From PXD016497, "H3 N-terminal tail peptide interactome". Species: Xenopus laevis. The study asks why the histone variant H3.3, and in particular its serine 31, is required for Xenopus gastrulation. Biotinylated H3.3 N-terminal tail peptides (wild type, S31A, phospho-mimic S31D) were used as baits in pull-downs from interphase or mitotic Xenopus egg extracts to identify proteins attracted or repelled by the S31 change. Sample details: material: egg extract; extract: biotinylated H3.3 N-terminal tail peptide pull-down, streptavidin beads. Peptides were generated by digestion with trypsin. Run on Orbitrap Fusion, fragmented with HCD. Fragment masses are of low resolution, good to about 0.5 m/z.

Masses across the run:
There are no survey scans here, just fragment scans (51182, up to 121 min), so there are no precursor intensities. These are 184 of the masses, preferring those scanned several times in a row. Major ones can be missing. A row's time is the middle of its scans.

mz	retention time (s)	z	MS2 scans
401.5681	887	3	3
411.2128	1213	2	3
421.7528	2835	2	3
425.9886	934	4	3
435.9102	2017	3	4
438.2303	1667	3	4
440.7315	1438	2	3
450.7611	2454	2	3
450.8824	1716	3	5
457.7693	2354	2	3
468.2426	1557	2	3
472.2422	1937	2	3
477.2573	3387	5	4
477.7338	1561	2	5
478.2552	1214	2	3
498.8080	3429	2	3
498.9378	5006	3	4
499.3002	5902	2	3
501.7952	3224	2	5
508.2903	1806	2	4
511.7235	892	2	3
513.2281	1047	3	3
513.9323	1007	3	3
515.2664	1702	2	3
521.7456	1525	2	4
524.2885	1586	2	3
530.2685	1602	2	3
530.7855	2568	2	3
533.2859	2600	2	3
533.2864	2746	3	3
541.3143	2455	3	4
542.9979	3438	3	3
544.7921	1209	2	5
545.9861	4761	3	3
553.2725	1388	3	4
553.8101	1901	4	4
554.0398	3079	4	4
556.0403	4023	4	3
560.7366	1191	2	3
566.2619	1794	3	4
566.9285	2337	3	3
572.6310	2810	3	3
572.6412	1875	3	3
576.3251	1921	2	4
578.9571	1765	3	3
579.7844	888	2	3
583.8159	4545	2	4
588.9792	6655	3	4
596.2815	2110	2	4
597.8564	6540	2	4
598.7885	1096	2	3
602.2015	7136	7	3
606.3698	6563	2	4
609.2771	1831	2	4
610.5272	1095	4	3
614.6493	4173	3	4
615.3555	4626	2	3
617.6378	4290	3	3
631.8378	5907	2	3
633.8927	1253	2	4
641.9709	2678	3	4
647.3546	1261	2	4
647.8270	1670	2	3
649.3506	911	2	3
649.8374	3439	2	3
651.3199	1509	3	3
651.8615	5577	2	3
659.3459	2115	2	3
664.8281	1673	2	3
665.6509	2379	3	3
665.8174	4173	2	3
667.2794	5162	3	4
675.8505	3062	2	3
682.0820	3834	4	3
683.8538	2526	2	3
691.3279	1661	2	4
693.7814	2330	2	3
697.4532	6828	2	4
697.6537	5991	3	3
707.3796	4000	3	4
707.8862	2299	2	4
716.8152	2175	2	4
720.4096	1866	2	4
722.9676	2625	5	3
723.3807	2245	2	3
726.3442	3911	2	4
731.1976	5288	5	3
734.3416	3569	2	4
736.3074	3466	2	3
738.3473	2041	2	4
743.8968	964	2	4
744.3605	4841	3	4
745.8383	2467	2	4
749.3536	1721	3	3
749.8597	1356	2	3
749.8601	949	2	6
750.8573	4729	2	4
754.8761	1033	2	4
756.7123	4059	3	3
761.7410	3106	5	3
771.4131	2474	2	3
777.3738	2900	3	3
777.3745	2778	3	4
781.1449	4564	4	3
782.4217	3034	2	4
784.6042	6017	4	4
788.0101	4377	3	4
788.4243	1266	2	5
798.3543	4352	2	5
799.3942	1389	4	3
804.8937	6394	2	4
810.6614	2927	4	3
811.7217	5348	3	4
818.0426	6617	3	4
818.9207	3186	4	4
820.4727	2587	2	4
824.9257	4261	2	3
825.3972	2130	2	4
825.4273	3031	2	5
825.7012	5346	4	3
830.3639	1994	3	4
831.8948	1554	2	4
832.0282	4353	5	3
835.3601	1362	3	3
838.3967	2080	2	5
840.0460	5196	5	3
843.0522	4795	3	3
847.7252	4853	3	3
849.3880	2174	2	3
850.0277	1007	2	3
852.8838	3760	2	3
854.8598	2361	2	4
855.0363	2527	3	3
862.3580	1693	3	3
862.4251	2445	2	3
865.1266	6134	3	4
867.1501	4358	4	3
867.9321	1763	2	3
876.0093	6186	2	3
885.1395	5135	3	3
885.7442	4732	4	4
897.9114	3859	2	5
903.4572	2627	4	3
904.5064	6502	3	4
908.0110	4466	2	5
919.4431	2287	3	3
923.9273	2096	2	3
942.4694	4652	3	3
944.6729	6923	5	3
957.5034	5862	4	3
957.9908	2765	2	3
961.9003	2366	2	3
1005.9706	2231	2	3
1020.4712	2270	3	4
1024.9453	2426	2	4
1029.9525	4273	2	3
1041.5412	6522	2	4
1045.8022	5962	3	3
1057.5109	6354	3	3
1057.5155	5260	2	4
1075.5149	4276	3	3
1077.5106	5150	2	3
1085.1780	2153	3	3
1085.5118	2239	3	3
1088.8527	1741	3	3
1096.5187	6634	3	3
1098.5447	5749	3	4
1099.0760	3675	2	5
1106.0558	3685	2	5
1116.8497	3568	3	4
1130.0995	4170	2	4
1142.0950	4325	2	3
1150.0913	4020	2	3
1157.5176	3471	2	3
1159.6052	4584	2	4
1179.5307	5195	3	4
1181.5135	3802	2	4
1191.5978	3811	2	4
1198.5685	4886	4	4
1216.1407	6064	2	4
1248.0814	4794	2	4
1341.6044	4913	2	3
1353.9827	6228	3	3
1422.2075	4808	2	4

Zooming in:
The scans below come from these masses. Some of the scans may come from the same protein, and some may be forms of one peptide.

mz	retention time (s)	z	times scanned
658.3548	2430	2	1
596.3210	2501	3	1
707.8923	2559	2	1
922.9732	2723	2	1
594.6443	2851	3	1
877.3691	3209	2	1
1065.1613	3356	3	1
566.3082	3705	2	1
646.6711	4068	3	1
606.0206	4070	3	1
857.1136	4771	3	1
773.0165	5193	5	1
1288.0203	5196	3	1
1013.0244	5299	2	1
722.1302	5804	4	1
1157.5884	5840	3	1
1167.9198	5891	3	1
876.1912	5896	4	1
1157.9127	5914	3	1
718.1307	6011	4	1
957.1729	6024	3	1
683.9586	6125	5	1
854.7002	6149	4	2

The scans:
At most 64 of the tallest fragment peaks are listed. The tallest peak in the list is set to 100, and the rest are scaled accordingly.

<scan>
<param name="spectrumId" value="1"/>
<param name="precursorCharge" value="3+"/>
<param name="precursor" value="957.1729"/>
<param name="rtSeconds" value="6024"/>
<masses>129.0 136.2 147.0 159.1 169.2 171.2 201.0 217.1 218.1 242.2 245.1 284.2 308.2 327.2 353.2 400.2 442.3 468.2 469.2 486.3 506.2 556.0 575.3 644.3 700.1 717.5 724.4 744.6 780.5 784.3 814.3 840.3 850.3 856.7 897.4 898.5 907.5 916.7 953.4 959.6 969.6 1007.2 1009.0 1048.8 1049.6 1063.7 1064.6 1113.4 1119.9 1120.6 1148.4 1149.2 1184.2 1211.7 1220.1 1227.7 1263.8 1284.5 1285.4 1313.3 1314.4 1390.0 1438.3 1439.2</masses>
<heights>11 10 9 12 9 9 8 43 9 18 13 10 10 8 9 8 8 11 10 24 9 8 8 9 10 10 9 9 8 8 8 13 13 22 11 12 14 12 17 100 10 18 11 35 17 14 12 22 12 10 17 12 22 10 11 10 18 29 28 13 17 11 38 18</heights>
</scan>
First choice: MITSAAGILSLLDEDEPQLKEFALHK
Estimated confidence: high
Source protein: 26S proteasome non-ATPase regulatory subunit 1 (psmd1.L, Q4V874)
Assigned peaks: 129.0 = y1-H2O; 147.0 = y1; 217.1 = a2; 245.1 = b2; 284.2 = y2; 468.2 = y4; 486.3 = b5-H2O; 575.3 = b6; 644.3 = b13²⁺; 744.6 = y6; 784.3 = y13-NH3²⁺; 850.3 = y14²⁺; 1063.7 = b20²⁺; 1148.4 = y20²⁺; 1313.3 = y24²⁺

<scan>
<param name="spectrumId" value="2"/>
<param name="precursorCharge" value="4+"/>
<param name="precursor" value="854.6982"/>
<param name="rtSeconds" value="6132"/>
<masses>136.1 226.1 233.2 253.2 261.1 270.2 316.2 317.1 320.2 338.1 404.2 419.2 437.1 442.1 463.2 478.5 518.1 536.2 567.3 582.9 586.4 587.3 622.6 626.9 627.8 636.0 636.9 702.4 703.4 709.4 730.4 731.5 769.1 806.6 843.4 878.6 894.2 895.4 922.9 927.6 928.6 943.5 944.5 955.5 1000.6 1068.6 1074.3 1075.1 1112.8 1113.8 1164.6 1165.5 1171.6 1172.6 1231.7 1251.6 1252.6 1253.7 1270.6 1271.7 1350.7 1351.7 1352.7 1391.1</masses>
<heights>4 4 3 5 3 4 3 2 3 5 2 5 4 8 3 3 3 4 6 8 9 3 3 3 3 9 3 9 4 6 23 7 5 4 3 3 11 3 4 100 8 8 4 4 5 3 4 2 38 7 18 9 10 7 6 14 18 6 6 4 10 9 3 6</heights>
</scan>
First choice: LRPLSYPQTDVFLVCFSVVSPSSFENVKEK
Estimated confidence: high
Source protein: Cell division control protein 42 homolog (cdc42.S, A0A1L8FGB8)
Assigned peaks: 136.1 = immonium Y; 253.2 = b2-NH3; 270.2 = b2; 404.2 = y3; 567.3 = b5; 582.9 = y10²⁺; 586.4 = b10²⁺; 636.0 = b11²⁺; 702.4 = a6; 709.4 = b12²⁺; 730.4 = b6; 731.5 = b6 M+1; 894.2 = y16²⁺; 927.6 = a8; 943.5 = y17²⁺; 955.5 = b8; 1164.6 = y10; 1165.5 = y10 M+1; 1171.6 = b10; 1172.6 = b10 M+1; 1251.6 = y11; 1252.6 = b11-H2O; 1270.6 = b11; 1271.7 = b11 M+1; 1350.7 = y12; 1351.7 = y12 M+1

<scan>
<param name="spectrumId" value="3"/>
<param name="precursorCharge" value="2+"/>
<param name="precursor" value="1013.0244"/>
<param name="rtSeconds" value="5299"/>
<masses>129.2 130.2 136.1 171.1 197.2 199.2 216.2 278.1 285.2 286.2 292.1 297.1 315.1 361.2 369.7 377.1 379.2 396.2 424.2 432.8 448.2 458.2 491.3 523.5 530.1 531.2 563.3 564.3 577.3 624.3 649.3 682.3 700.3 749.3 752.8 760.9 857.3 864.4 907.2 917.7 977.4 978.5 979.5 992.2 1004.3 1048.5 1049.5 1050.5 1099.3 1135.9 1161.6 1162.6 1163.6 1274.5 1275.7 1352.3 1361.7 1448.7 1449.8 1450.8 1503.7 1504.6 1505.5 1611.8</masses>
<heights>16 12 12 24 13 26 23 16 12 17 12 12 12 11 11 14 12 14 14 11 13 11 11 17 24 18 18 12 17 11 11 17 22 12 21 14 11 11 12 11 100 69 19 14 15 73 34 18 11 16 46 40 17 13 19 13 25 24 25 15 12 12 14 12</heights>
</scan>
First choice: VVSQYSSLLAPMSVDAVMK
Estimated confidence: very high
Source protein: a variant or close relative of T-complex protein 1 subunit delta (cct4.L, Q6GN66)
Assigned peaks: 129.2 = y1-H2O; 136.1 = immonium Y; 171.1 = a2; 199.2 = b2; 278.1 = y2; 286.2 = b3; 377.1 = y3; 396.2 = b4-H2O; 448.2 = y4; 563.3 = y5; 577.3 = b5; 749.3 = y7; 864.4 = b8; 977.4 = y9; 978.5 = y9 M+1; 1048.5 = y10; 1049.5 = y10 M+1; 1161.6 = y11; 1162.6 = y11 M+1; 1274.5 = y12; 1361.7 = y13; 1448.7 = y14; 1449.8 = y14 M+1; 1611.8 = y15

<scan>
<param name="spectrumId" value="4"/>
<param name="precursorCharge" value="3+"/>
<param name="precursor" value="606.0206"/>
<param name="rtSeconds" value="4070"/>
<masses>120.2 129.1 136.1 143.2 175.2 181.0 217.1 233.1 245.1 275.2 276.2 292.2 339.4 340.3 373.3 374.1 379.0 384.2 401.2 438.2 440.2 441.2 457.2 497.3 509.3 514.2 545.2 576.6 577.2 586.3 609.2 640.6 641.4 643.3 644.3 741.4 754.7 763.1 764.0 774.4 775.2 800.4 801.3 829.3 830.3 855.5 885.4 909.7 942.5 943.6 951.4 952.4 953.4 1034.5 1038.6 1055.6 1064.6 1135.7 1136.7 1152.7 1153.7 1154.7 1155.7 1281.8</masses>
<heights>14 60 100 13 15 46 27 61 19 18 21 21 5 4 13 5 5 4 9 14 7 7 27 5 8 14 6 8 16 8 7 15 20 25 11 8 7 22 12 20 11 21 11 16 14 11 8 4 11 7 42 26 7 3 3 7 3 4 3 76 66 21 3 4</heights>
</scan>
First choice: YQPFKPLSNGGIIILR
Estimated confidence: very high
Source protein: 26S proteasome non-ATPase regulatory subunit 1 (psmd1.L, Q4V874)
Assigned peaks: 120.2 = immonium F; 136.1 = immonium Y; 175.2 = y1; 275.2 = b2-NH3; 292.2 = b2; 384.2 = y3-NH3; 401.2 = y3; 438.2 = b7²⁺; 497.3 = y4-NH3; 509.3 = y14³⁺; 514.2 = y4; 577.2 = y11²⁺; 586.3 = b11-H2O²⁺; 741.4 = y7; 763.1 = y14²⁺; 855.5 = y8; 942.5 = y9; 1055.6 = y10; 1135.7 = y11-NH3; 1136.7 = y11-NH3 M+1; 1152.7 = y11; 1153.7 = y11 M+1

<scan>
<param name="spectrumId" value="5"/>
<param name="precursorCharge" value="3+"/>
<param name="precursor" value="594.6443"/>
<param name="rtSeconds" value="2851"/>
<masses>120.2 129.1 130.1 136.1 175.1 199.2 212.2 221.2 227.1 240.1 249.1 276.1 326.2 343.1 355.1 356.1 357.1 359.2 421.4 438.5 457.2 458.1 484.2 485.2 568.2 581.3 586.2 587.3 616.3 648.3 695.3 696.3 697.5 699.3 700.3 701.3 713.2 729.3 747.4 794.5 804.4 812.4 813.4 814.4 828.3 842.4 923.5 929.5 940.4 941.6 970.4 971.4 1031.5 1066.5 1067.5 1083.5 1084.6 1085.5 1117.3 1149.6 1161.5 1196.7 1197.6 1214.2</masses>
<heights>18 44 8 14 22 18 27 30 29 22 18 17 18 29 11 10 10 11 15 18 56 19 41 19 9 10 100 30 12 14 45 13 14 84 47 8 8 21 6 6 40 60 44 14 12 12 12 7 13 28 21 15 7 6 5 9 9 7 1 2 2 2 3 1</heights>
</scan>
First choice: KEPEPNFQLLENPAR
Estimated confidence: very high
Source protein: 26S proteasome non-ATPase regulatory subunit 1 (psmd1.L, Q4V874)
Assigned peaks: 175.1 = y1; 240.1 = b2-H2O; 326.2 = y3-NH3; 343.1 = y3; 355.1 = b3; 457.2 = y4; 458.1 = y4 M+1; 484.2 = b4; 568.2 = y5-H2O; 581.3 = b5; 586.2 = y5; 587.3 = y5 M+1; 695.3 = b6; 696.3 = b6 M+1; 699.3 = y6; 700.3 = y6 M+1; 794.5 = y7-H2O; 804.4 = b14²⁺; 812.4 = y7; 842.4 = b7; 923.5 = y8-NH3; 940.4 = y8; 970.4 = b8; 971.4 = b8 M+1; 1066.5 = b9-NH3; 1067.5 = b9-NH3 M+1; 1083.5 = b9; 1196.7 = b10

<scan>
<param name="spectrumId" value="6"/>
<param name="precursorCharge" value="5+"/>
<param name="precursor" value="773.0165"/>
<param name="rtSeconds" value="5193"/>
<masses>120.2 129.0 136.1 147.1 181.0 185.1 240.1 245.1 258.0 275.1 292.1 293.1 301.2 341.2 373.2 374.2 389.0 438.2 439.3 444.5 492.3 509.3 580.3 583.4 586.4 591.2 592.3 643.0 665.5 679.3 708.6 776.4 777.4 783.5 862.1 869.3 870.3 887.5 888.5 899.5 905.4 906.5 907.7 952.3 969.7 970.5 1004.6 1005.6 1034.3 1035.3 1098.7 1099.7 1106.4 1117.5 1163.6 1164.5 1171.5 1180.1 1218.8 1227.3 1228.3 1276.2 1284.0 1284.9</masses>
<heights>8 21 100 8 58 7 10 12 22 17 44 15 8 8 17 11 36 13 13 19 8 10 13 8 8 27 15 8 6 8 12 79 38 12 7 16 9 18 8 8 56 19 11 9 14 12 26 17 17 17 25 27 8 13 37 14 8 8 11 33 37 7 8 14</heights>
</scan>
First choice: YQPFKPLSIGGIIILRDTSEEEEQLVEPVAAHGPK
Estimated confidence: high
Source protein: a variant or close relative of 26S proteasome non-ATPase regulatory subunit 1 (psmd1.L, Q4V874)
Assigned peaks: 120.2 = immonium F; 129.0 = y1-H2O; 136.1 = immonium Y; 147.1 = y1; 275.1 = b2-NH3; 292.1 = b2; 301.2 = y3; 389.0 = y8²⁺ or b3; 438.2 = y4; 492.3 = y5-NH3; 509.3 = y5; 580.3 = y6; 679.3 = y7; 776.4 = y8; 777.4 = y8 M+1; 887.5 = y9-H2O; 888.5 = y9-H2O M+1; 899.5 = b16²⁺; 905.4 = y9; 906.5 = y9 M+1; 1004.6 = y10; 1005.6 = y10 M+1; 1034.3 = y29³⁺; 1117.5 = y11; 1171.5 = b11-NH3; 1180.1 = b21²⁺

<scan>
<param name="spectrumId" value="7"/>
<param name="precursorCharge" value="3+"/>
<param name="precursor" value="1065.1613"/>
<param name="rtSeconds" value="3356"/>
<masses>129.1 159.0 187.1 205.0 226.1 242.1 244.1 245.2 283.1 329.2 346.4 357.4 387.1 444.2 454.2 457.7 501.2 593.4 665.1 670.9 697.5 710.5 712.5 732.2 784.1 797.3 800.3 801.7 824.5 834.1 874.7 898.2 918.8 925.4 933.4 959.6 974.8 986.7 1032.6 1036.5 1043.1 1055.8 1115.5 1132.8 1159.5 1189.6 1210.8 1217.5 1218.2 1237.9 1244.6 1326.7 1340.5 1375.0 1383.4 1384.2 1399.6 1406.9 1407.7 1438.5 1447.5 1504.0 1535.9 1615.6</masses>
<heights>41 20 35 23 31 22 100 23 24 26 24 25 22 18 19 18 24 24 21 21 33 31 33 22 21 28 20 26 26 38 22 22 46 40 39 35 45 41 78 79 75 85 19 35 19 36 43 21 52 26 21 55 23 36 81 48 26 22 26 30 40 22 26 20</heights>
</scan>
First choice: VSLQDSEGNTVDVTTKDN[+0.9840]GNGTYSCSYLPK
Estimated confidence: low
Other possibilities: VSLQDSEGNTVDVTTKDNGN[+0.9840]GTYSCSYLPK, low; VSLQDSEGNTVDVTTKDNGNGTYSCSYLPK at M+1, very low
The extra dalton could be deamidation or an isotope peak.
Source protein: Filamin-A isoform X1 (LOC108699999, A0A8J1LP05)
Assigned peaks for the first candidate: 129.1 = y1-H2O; 159.0 = a2; 187.1 = b2; 226.1 = y2-H2O; 244.1 = y2; 357.4 = y3; 710.5 = y6; 797.3 = y7; 824.5 = y15²⁺; 874.7 = y16²⁺; 925.4 = y17²⁺; 974.8 = y18²⁺; 1032.6 = y19²⁺; 1132.8 = y21²⁺; 1189.6 = y22²⁺; 1217.5 = a12; 1218.2 = y23²⁺; 1383.4 = y26²⁺; 1447.5 = y27²⁺; 1504.0 = y28²⁺

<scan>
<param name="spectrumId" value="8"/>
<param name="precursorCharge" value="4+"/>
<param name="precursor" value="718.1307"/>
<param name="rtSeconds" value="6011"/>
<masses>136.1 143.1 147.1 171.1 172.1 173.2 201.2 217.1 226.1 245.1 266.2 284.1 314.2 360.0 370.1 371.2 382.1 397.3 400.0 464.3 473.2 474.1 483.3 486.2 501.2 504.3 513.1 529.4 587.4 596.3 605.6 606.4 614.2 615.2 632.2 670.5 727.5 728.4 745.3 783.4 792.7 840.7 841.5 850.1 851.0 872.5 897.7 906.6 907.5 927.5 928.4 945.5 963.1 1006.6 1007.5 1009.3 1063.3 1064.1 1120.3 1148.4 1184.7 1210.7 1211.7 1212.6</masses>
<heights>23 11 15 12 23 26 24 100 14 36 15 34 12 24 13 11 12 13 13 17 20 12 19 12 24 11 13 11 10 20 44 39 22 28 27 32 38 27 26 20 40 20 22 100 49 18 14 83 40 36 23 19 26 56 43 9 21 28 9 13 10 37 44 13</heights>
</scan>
The same neutral mass as scan 1, in a different charge state and at about the same time. Recurring here: that scan's b2, y1, y2, y14²⁺ and y20²⁺.
First choice: MITSAAGILSLLDEDEPQLKEFALHK
Estimated confidence: very high
Source protein: 26S proteasome non-ATPase regulatory subunit 1 (psmd1.L, Q4V874)
Assigned peaks: 147.1 = y1; 217.1 = a2; 245.1 = b2; 266.2 = y2-H2O; 284.1 = y2; 397.3 = y3; 486.2 = b5-H2O; 504.3 = b5; 614.2 = b7-H2O; 615.2 = y5 or b7-NH3; 632.2 = b7; 670.5 = y11²⁺; 745.3 = b8; 792.7 = y13²⁺; 850.1 = y14²⁺; 872.5 = y7; 906.6 = y15²⁺; 927.5 = b10-H2O; 928.4 = b10-H2O M+1; 945.5 = b10; 963.1 = y16²⁺; 1006.6 = y17²⁺; 1063.3 = y18²⁺ or b20²⁺; 1148.4 = y20²⁺; 1210.7 = y10

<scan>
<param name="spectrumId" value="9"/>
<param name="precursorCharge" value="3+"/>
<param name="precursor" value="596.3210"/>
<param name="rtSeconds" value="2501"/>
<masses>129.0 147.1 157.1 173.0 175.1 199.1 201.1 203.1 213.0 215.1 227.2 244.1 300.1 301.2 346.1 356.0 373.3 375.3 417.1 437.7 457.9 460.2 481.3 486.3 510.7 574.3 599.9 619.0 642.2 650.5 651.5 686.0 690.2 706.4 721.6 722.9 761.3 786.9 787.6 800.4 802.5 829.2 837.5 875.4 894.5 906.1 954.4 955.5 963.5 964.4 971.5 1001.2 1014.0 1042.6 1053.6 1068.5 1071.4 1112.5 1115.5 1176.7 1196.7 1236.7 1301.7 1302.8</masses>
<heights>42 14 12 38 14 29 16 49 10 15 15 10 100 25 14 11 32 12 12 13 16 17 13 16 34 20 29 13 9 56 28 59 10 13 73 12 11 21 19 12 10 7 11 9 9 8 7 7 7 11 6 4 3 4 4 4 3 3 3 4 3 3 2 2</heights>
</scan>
First choice: [+42.0106]-ATMAATKVPEVRDVTR
Estimated confidence: very high
Source protein: RuvB-like 2 (ruvbl2, Q9DE27)
Assigned peaks: 157.1 = y1-H2O; 175.1 = y1; 215.1 = b2; 346.1 = b3; 373.3 = y6²⁺; 375.3 = y3; 417.1 = b4; 437.7 = y7²⁺; 460.2 = a5; 481.3 = y13³⁺; 486.3 = y8²⁺; 599.9 = y10²⁺; 650.5 = y11²⁺; 686.0 = y12²⁺; 721.6 = y13²⁺; 786.9 = y14²⁺; 837.5 = y15²⁺; 954.4 = y8-NH3; 971.5 = y8; 1042.6 = b10; 1053.6 = y9-NH3

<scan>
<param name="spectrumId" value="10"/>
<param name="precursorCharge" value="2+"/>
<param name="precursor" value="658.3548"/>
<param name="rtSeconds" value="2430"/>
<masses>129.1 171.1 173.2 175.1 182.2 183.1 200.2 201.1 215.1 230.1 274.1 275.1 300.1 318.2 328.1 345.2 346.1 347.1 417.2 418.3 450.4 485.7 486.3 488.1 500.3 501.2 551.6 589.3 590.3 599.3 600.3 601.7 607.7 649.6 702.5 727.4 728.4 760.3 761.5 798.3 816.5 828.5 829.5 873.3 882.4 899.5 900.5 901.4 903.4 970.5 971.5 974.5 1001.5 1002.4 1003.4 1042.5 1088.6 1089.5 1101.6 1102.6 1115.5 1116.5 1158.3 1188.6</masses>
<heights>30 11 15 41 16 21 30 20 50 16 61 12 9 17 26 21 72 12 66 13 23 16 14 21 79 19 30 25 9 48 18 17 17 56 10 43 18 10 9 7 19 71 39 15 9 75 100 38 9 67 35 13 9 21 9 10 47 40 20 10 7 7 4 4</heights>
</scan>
Relative to scan 9, the neutral mass is about 471.25 Da lighter. The peaks in common include that scan's b2, b3, b4, b10 and y1. Moved by the same mass, divided by the ion's charge: scan 9's y8 to 500.3 (y4 here), y12²⁺ to 450.4 (y8²⁺ here), y14²⁺ to 551.6 (y10²⁺ here).
First choice: [+42.0106]-ATMAATKVPEVR
Estimated confidence: very high
Source protein: RuvB-like 2 (ruvbl2, Q9DE27)
Assigned peaks: 175.1 = y1; 215.1 = b2; 274.1 = y2; 318.2 = a3; 328.1 = b3-H2O; 346.1 = b3; 417.2 = b4; 418.3 = b4 M+1; 450.4 = y8²⁺; 488.1 = b5; 500.3 = y4; 501.2 = y4 M+1; 551.6 = y10²⁺; 589.3 = b6; 590.3 = b6 M+1; 599.3 = y5; 600.3 = y5 M+1; 649.6 = precursor-H2O²⁺; 727.4 = y6; 728.4 = y6 M+1; 798.3 = b8-H2O; 816.5 = b8; 828.5 = y7; 829.5 = y7 M+1; 899.5 = y8; 970.5 = y9; 971.5 = y9 M+1; 1042.5 = b10; 1101.6 = y10; 1102.6 = y10 M+1

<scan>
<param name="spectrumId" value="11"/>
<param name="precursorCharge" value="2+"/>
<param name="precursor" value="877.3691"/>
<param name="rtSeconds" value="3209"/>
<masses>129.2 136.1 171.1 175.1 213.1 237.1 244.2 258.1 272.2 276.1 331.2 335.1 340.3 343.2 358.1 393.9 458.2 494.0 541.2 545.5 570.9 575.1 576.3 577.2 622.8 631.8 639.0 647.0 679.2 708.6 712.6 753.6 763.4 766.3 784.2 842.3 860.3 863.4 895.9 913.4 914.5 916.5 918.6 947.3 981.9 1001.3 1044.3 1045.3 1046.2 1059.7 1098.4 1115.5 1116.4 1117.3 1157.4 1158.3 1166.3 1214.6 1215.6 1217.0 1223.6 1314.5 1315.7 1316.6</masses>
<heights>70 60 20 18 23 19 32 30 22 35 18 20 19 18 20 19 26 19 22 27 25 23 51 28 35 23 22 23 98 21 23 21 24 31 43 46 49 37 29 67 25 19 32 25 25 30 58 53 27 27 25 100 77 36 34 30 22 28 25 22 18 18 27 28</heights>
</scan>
First choice: SGMYTVAMAYCGSGNNK
Estimated confidence: very high
Source protein: 26S proteasome non-ATPase regulatory subunit 1 (psmd1.L, Q4V874)
Assigned peaks: 129.2 = y1-H2O; 136.1 = immonium Y; 258.1 = b3-H2O; 276.1 = b3; 358.1 = y3-NH3; 576.3 = y6; 679.2 = y7; 842.3 = y8; 913.4 = y9; 914.5 = y9 M+1; 1044.3 = y10; 1098.4 = y11-NH3; 1115.5 = y11; 1116.4 = y11 M+1; 1214.6 = y12; 1215.6 = y12 M+1; 1315.7 = y13; 1316.6 = y13 M+1

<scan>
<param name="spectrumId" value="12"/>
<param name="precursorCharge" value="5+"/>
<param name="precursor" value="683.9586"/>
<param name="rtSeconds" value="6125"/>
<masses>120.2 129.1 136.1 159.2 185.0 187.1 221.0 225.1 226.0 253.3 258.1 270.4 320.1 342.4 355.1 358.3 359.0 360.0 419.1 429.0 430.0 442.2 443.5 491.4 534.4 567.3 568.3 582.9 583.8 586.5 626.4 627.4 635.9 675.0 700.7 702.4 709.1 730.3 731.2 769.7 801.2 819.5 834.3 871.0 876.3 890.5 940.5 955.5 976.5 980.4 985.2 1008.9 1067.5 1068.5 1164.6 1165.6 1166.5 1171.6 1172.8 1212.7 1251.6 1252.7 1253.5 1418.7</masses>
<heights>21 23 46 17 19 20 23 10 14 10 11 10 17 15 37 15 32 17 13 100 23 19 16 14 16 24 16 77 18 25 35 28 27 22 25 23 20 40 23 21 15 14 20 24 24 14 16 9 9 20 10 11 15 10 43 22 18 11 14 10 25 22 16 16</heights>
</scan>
Same neutral mass as scan 2, at another charge and at about the same time. Shared peaks include scan 2's b6, b8, b10, b10²⁺, b11²⁺, y10, y10²⁺ and y11.
First choice: LRPLSYPQTDVFLVCFSVVSPSSFENVKEK
Estimated confidence: high
Source protein: Cell division control protein 42 homolog (cdc42.S, A0A1L8FGB8)
Assigned peaks: 120.2 = immonium F; 129.1 = y1-H2O; 136.1 = immonium Y; 253.3 = b2-NH3; 258.1 = y2-H2O; 270.4 = b2; 534.4 = y9²⁺; 567.3 = b5; 582.9 = y10²⁺; 586.5 = b10²⁺; 626.4 = y11²⁺; 635.9 = b11²⁺; 702.4 = a6; 730.3 = b6; 731.2 = b6 M+1; 940.5 = b16²⁺; 955.5 = b8; 980.4 = y8; 1067.5 = y9; 1068.5 = y9 M+1; 1164.6 = y10; 1165.6 = y10 M+1; 1171.6 = b10; 1251.6 = y11

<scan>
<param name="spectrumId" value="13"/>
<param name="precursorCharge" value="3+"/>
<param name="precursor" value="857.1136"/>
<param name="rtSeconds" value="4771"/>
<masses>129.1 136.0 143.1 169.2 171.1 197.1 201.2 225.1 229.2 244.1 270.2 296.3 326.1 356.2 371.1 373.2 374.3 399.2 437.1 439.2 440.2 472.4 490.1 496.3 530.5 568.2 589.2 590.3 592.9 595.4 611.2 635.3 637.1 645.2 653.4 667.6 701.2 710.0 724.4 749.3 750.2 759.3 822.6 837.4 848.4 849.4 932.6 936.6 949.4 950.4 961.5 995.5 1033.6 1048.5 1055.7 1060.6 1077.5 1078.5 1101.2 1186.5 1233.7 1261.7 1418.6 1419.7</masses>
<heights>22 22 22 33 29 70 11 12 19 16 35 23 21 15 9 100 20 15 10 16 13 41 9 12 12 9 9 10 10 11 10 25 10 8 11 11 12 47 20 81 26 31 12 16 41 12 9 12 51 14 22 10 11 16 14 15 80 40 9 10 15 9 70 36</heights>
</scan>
First choice: GIVEPVEIVDNGNGVQTVNYVPTR
Estimated confidence: very high
Source protein: Filamin-A isoform X1 (LOC108699999, A0A8J1LP05)
Assigned peaks: 136.0 = immonium Y; 143.1 = a2; 171.1 = b2; 270.2 = b3; 356.2 = y3-NH3; 373.2 = y3; 374.3 = y3 M+1; 399.2 = b4; 472.4 = y4; 496.3 = b5; 595.4 = b6; 635.3 = y5; 724.4 = b7; 749.3 = y6; 750.2 = y6 M+1; 837.4 = b8; 848.4 = y7; 849.4 = y7 M+1; 936.6 = b9; 949.4 = y8; 950.4 = y8 M+1; 1033.6 = b10-H2O; 1077.5 = y9; 1078.5 = y9 M+1; 1233.7 = y11

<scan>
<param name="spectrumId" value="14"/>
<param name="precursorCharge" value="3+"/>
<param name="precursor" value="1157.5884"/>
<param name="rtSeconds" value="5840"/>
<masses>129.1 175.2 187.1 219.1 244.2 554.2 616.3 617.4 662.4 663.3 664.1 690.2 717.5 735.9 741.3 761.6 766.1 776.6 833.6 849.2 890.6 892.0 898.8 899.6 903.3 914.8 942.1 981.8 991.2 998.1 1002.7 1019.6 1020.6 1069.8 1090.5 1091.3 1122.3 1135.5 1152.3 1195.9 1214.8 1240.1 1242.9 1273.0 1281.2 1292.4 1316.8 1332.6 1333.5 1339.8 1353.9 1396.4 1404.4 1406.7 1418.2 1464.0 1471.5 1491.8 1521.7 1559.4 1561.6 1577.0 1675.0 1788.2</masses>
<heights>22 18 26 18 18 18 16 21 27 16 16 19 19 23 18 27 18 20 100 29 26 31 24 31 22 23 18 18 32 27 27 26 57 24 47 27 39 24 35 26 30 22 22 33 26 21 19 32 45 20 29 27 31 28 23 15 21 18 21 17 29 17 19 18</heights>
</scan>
First choice: TIGAKPVAHIDQFTADMLASAELAEEVSLNGSGK
Estimated confidence: high
Source protein: T-complex protein 1 subunit delta (cct4.L, Q6GN66)
Assigned peaks: 129.1 = y1-H2O; 187.1 = a2 or y2-NH3; 244.2 = a3; 616.3 = b12²⁺; 662.4 = y7; 690.2 = b13²⁺ or b20³⁺; 761.6 = y8; 833.6 = b16²⁺; 890.6 = y9; 903.3 = y18²⁺; 991.2 = b19²⁺; 1019.6 = y10; 1090.5 = y11; 1091.3 = y11 M+1; 1214.8 = b12-NH3; 1332.6 = y13; 1396.4 = b27-H2O²⁺; 1491.8 = y29-H2O²⁺; 1675.0 = y17

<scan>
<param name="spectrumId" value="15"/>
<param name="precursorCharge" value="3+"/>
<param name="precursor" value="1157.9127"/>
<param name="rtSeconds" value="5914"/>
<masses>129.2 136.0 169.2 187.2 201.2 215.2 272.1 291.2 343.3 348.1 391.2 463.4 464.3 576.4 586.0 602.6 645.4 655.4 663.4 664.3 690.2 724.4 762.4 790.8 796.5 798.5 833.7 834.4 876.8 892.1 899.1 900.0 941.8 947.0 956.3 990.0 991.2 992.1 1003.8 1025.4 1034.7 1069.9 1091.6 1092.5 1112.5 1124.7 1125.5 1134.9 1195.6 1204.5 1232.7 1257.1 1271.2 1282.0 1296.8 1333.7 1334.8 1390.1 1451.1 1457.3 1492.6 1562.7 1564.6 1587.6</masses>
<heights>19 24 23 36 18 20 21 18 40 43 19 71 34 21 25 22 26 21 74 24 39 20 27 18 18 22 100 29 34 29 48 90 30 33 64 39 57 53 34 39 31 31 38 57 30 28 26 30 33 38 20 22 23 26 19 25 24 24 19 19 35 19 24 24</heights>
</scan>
First choice: TIGAKPVAHIDQFTADMLASAELAEEVSLN[+0.9840]GSGK
Estimated confidence: very high
Source protein: T-complex protein 1 subunit delta (cct4.L, Q6GN66)
Assigned peaks: 129.2 = y1-H2O; 187.2 = a2; 215.2 = b2; 272.1 = b3; 291.2 = y3; 343.3 = b4; 348.1 = y4; 463.4 = y5; 576.4 = y6; 645.4 = y7-H2O; 663.4 = y7; 664.3 = y7 M+1; 690.2 = b13²⁺ or b20³⁺; 762.4 = y8; 833.7 = b16²⁺; 899.1 = b17²⁺; 991.2 = b19²⁺; 1034.7 = b20²⁺; 1069.9 = b21²⁺; 1091.6 = y11; 1124.7 = y33³⁺; 1134.9 = b22²⁺; 1204.5 = y12; 1333.7 = y13; 1334.8 = y13 M+1; 1562.7 = y16

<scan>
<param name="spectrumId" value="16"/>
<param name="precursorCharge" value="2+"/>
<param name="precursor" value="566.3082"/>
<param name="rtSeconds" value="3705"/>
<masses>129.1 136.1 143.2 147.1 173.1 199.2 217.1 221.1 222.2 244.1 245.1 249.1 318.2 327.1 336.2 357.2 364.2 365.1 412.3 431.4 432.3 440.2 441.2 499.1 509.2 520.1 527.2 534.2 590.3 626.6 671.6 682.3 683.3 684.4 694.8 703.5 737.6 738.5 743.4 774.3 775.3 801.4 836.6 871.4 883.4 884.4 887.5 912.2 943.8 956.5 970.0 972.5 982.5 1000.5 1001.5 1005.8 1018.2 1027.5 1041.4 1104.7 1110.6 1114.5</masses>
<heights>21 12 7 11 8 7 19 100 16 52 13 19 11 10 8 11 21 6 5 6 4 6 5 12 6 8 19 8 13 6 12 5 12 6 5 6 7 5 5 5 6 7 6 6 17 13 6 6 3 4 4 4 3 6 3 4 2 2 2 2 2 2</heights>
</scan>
First choice: TFSIYYIPK
Estimated confidence: very high
Source protein: Filamin-A isoform X1 (LOC108699999, A0A8J1LP05)
Assigned peaks: 129.1 = y1-H2O; 136.1 = immonium Y; 147.1 = y1; 221.1 = a2; 244.1 = y2; 249.1 = b2; 318.2 = b3-H2O; 336.2 = b3; 357.2 = y3; 683.3 = y5; 684.4 = y5 M+1; 775.3 = b6; 883.4 = y7

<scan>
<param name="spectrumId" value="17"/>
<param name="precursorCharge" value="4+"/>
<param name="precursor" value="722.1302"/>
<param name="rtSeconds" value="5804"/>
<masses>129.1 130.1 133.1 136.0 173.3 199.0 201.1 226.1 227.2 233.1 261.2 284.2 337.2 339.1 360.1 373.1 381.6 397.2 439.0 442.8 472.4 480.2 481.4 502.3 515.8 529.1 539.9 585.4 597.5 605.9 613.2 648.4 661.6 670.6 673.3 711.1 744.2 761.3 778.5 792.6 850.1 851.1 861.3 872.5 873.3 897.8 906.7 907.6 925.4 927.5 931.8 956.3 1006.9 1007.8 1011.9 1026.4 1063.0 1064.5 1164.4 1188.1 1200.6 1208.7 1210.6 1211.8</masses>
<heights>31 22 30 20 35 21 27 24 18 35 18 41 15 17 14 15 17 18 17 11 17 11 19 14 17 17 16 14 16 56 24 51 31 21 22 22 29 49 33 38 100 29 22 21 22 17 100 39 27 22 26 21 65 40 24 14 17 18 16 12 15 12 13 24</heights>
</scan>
Compared with scan 1, this peptide measures about 15.99 Da heavier. Recurring here: that scan's y2, y6 and y14²⁺. Shifted by that mass: scan 1's b2 to 261.2.
First choice: M[+15.9949]ITSAAGILSLLDEDEPQLKEFALHK
Estimated confidence: very high
Source protein: 26S proteasome non-ATPase regulatory subunit 1 (psmd1.L, Q4V874)
Assigned peaks: 129.1 = y1-H2O; 233.1 = a2; 261.2 = b2; 284.2 = y2; 397.2 = y3; 502.3 = b5-H2O; 605.9 = y10²⁺; 648.4 = b7; 670.6 = y11²⁺; 744.2 = y6; 761.3 = b8; 792.6 = y13²⁺; 850.1 = y14²⁺; 872.5 = y7; 906.7 = y15²⁺; 1006.9 = y17²⁺; 1200.6 = b22-H2O²⁺; 1210.6 = y10

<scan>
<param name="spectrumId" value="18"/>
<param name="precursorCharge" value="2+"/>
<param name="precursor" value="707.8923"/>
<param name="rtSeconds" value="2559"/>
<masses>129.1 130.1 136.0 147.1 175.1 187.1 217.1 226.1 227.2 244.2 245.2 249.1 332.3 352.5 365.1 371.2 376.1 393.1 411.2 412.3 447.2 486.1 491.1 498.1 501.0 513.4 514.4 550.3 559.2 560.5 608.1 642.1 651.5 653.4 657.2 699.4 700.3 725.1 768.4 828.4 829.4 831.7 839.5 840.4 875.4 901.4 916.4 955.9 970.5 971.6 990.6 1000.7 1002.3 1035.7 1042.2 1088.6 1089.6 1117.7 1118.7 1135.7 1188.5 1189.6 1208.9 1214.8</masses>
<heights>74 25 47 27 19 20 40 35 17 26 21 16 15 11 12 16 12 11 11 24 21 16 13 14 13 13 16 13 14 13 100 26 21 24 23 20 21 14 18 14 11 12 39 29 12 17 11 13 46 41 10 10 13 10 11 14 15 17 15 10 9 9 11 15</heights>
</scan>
First choice: LSPFMADIKPAPK
Estimated confidence: very high
Source protein: Filamin-A isoform X1 (LOC108699999, A0A8J1LP05)
Assigned peaks: 129.1 = y1-H2O; 147.1 = y1; 226.1 = y2-H2O; 244.2 = y2; 412.3 = y4; 608.1 = y11²⁺; 651.5 = y12²⁺; 653.4 = y6; 768.4 = y7; 839.5 = y8; 875.4 = b8; 970.5 = y9; 1117.7 = y10; 1118.7 = y10 M+1; 1214.8 = y11

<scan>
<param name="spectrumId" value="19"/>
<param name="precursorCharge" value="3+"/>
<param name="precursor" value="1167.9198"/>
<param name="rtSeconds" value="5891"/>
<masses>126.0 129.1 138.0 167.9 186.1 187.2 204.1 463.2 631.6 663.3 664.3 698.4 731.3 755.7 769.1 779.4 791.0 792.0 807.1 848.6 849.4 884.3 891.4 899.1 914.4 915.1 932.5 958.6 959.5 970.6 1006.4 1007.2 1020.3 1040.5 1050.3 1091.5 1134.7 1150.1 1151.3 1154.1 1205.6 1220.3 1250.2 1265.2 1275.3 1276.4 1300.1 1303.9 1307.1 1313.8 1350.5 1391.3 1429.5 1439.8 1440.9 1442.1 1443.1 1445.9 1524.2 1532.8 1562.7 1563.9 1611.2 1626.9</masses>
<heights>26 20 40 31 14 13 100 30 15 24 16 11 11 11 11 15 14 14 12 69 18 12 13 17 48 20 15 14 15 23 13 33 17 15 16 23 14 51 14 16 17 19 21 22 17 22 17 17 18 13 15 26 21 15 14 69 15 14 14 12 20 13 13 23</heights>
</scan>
First choice: TIGTKPVAHIDQFTADMLASAELAEEVSLN[+0.9840]GSGK
Estimated confidence: moderate
Source protein: a variant or close relative of T-complex protein 1 subunit delta (cct4.L, Q6GN66), if the peptide is right
Assigned peaks: 129.1 = y1-H2O; 186.1 = y2-H2O; 204.1 = y2; 463.2 = y5; 631.6 = b12²⁺; 663.3 = y7; 755.7 = b14²⁺; 791.0 = b15²⁺; 848.6 = b16²⁺; 891.4 = y9; 914.4 = b17²⁺ or b26³⁺; 970.6 = b18²⁺; 1006.4 = b19²⁺; 1040.5 = b20-H2O²⁺; 1091.5 = y11; 1562.7 = y16; 1563.9 = y16 M+1

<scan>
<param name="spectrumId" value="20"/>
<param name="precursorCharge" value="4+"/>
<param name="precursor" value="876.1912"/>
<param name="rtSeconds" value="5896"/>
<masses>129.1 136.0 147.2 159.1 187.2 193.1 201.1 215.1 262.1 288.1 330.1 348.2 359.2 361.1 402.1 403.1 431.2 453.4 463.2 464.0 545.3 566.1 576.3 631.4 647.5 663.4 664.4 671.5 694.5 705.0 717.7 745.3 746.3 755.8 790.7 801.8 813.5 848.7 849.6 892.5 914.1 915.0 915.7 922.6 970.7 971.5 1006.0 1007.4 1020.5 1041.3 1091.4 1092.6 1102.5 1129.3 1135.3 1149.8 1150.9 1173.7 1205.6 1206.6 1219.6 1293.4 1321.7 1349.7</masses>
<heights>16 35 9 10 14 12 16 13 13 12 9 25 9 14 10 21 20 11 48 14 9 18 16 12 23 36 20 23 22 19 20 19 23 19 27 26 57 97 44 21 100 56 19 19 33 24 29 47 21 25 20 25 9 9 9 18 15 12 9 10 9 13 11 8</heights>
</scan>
First choice: TIGTKPVAHIDQFTADMLASAELAEEVSLN[+0.9840]GSGK
Estimated confidence: very high
Source protein: a variant or close relative of T-complex protein 1 subunit delta (cct4.L, Q6GN66)
Assigned peaks: 147.2 = y1; 215.1 = b2; 348.2 = y4; 453.4 = b9²⁺; 463.2 = y5; 464.0 = y5 M+1; 576.3 = y6; 631.4 = b12²⁺; 663.4 = y7; 664.4 = y7 M+1; 705.0 = b13²⁺; 745.3 = y8-NH3; 848.7 = b16²⁺; 914.1 = b17²⁺; 970.7 = b18²⁺; 1006.0 = b19²⁺; 1020.5 = y10; 1091.4 = y11; 1149.8 = b22²⁺; 1206.6 = b23²⁺

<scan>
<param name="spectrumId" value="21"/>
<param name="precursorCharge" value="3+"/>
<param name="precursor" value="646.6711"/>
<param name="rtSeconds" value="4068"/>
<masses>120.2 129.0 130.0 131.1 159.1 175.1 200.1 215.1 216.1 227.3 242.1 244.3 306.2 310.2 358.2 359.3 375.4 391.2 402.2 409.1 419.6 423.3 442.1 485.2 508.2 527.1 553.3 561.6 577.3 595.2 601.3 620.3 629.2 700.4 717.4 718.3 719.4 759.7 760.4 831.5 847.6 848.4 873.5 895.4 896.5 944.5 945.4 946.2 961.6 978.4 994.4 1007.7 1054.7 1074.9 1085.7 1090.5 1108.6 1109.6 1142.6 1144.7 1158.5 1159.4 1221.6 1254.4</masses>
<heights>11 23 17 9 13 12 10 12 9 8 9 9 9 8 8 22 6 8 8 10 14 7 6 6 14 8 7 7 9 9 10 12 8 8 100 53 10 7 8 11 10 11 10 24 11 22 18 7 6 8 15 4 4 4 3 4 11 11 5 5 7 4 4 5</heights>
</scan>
First choice: HTAVVSWGGVNIPNSPFR
Estimated confidence: very high
Source protein: Filamin-A isoform X1 (LOC108699999, A0A8J1LP05)
Assigned peaks: 159.1 = immonium W; 175.1 = y1; 310.2 = b3; 359.3 = y6²⁺; 391.2 = b4-H2O or b7²⁺; 402.2 = y3-NH3; 409.1 = b4; 508.2 = b5; 577.3 = b6-H2O; 595.2 = b6; 620.3 = y5; 700.4 = y6-NH3; 717.4 = y6; 718.3 = y6 M+1; 760.4 = b15²⁺; 873.5 = b17-H2O²⁺; 895.4 = b9; 896.5 = b9 M+1; 944.5 = y8; 994.4 = b10; 1090.5 = b11-H2O; 1108.6 = b11; 1221.6 = b12

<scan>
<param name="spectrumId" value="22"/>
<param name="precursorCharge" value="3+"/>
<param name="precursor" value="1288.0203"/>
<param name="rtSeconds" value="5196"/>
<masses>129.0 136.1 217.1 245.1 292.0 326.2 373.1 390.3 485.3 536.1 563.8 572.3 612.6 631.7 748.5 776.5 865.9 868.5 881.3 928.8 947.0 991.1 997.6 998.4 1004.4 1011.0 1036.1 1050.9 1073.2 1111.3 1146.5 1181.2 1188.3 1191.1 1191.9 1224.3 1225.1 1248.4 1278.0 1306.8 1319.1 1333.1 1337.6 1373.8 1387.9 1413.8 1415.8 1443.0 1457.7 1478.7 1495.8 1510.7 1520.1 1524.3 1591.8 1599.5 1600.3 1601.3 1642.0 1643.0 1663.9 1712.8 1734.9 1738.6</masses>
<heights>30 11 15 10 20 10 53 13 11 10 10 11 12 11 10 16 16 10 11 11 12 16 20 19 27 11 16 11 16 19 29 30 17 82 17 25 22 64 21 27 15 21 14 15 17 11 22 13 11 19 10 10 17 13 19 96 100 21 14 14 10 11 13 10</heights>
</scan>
First choice: YQPFKPLSIGGIIILRDTSEEEEQLVEPVAAHGPK at M+1
Estimated confidence: moderate
Source protein: a variant or close relative of 26S proteasome non-ATPase regulatory subunit 1 (psmd1.L, Q4V874), if the peptide is right
Assigned peaks: 129.0 = y1-H2O; 136.1 = immonium Y; 292.0 = b2; 536.1 = b4; 776.5 = y8; 1004.4 = y10; 1050.9 = b19²⁺; 1111.3 = y20²⁺; 1191.1 = y33³⁺; 1224.3 = y22²⁺; 1337.6 = y24²⁺; 1478.7 = b26²⁺; 1591.8 = b28²⁺; 1599.5 = y30²⁺; 1712.8 = b31²⁺

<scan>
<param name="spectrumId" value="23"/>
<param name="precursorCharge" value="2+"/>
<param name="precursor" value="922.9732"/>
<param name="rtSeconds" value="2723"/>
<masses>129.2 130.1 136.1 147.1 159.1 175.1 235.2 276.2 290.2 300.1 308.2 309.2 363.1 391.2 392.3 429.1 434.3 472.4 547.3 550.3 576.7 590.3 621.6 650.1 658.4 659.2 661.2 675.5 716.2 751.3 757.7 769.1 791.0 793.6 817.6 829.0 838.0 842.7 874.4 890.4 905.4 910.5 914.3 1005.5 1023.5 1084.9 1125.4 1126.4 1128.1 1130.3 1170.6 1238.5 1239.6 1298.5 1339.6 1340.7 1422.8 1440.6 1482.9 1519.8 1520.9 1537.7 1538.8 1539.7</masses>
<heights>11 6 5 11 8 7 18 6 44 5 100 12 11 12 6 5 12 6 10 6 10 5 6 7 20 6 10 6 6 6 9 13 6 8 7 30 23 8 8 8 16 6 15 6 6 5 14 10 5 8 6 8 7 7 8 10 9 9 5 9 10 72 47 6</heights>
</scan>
First choice: GIHPTTISESFQLASEK
Estimated confidence: very high
Source protein: T-complex protein 1 subunit delta (cct4.L, Q6GN66)
Assigned peaks: 147.1 = y1; 276.2 = y2; 290.2 = b3-H2O; 308.2 = b3; 363.1 = y3; 434.3 = y4; 547.3 = y5; 658.4 = y6-NH3; 659.2 = y6-NH3 M+1; 675.5 = y6; 829.0 = y15-H2O²⁺; 838.0 = y15²⁺; 1005.5 = b10-H2O; 1023.5 = b10; 1125.4 = y10; 1126.4 = y10 M+1; 1170.6 = b11; 1238.5 = y11; 1239.6 = y11 M+1; 1298.5 = b12; 1339.6 = y12; 1440.6 = y13; 1482.9 = b14; 1519.8 = y14-H2O; 1537.7 = y14; 1538.8 = y14 M+1

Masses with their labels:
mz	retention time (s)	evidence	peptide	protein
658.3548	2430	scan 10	[+42.0106]-ATMAATKVPEVR	ruvbl2
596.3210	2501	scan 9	[+42.0106]-ATMAATKVPEVRDVTR	ruvbl2
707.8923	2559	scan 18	LSPFMADIKPAPK	Filamin-A isoform X1 (A0A8J1LP05)
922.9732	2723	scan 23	GIHPTTISESFQLASEK	cct4.L
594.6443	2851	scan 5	KEPEPNFQLLENPAR	psmd1.L
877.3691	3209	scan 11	SGMYTVAMAYCGSGNNK	psmd1.L
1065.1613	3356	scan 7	VSLQDSEGNTVDVTTKDN[+0.9840]GNGTYSCSYLPK (uncertain)	Filamin-A isoform X1 (A0A8J1LP05)
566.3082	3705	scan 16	TFSIYYIPK	Filamin-A isoform X1 (A0A8J1LP05)
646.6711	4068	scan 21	HTAVVSWGGVNIPNSPFR	Filamin-A isoform X1 (A0A8J1LP05)
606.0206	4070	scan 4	YQPFKPLSNGGIIILR	psmd1.L
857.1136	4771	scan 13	GIVEPVEIVDNGNGVQTVNYVPTR	Filamin-A isoform X1 (A0A8J1LP05)
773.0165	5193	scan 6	YQPFKPLSIGGIIILRDTSEEEEQLVEPVAAHGPK	a variant or close relative of psmd1.L
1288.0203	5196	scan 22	YQPFKPLSIGGIIILRDTSEEEEQLVEPVAAHGPK at M+1 (uncertain)	a variant or close relative of psmd1.L, if the peptide is right
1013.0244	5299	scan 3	VVSQYSSLLAPMSVDAVMK	a variant or close relative of cct4.L
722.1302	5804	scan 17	M[+15.9949]ITSAAGILSLLDEDEPQLKEFALHK	psmd1.L
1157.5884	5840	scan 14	TIGAKPVAHIDQFTADMLASAELAEEVSLNGSGK	cct4.L
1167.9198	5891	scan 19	TIGTKPVAHIDQFTADMLASAELAEEVSLN[+0.9840]GSGK (uncertain)	a variant or close relative of cct4.L, if the peptide is right
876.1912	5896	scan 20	TIGTKPVAHIDQFTADMLASAELAEEVSLN[+0.9840]GSGK	a variant or close relative of cct4.L
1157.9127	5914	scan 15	TIGAKPVAHIDQFTADMLASAELAEEVSLN[+0.9840]GSGK	cct4.L
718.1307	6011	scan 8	MITSAAGILSLLDEDEPQLKEFALHK	psmd1.L
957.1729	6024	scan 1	MITSAAGILSLLDEDEPQLKEFALHK	psmd1.L
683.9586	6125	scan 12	LRPLSYPQTDVFLVCFSVVSPSSFENVKEK	cdc42.S
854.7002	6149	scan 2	LRPLSYPQTDVFLVCFSVVSPSSFENVKEK	cdc42.S

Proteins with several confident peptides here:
- Scans 1, 4, 5, 6, 8, 11 and 17: 5 peptides of 26S proteasome non-ATPase regulatory subunit 1 (psmd1.L, Q4V874) or of its close relatives. Scan 22 may belong here too.
- Scans 3, 14, 15, 20 and 23: 4 peptides of T-complex protein 1 subunit delta (cct4.L, Q6GN66) or of its close relatives. Scan 19 may belong here too.
- Scans 7, 13, 16, 18 and 21: 5 peptides of Filamin-A isoform X1 (LOC108699999, A0A8J1LP05). These scans cover residues 339-347, 655-667, 708-737, 742-759 and 1491-1514 of its 2644 residues.
- Scans 9 and 10: 2 peptides of RuvB-like 2 (ruvbl2, Q9DE27). These scans cover residues 2-17 of its 462 residues.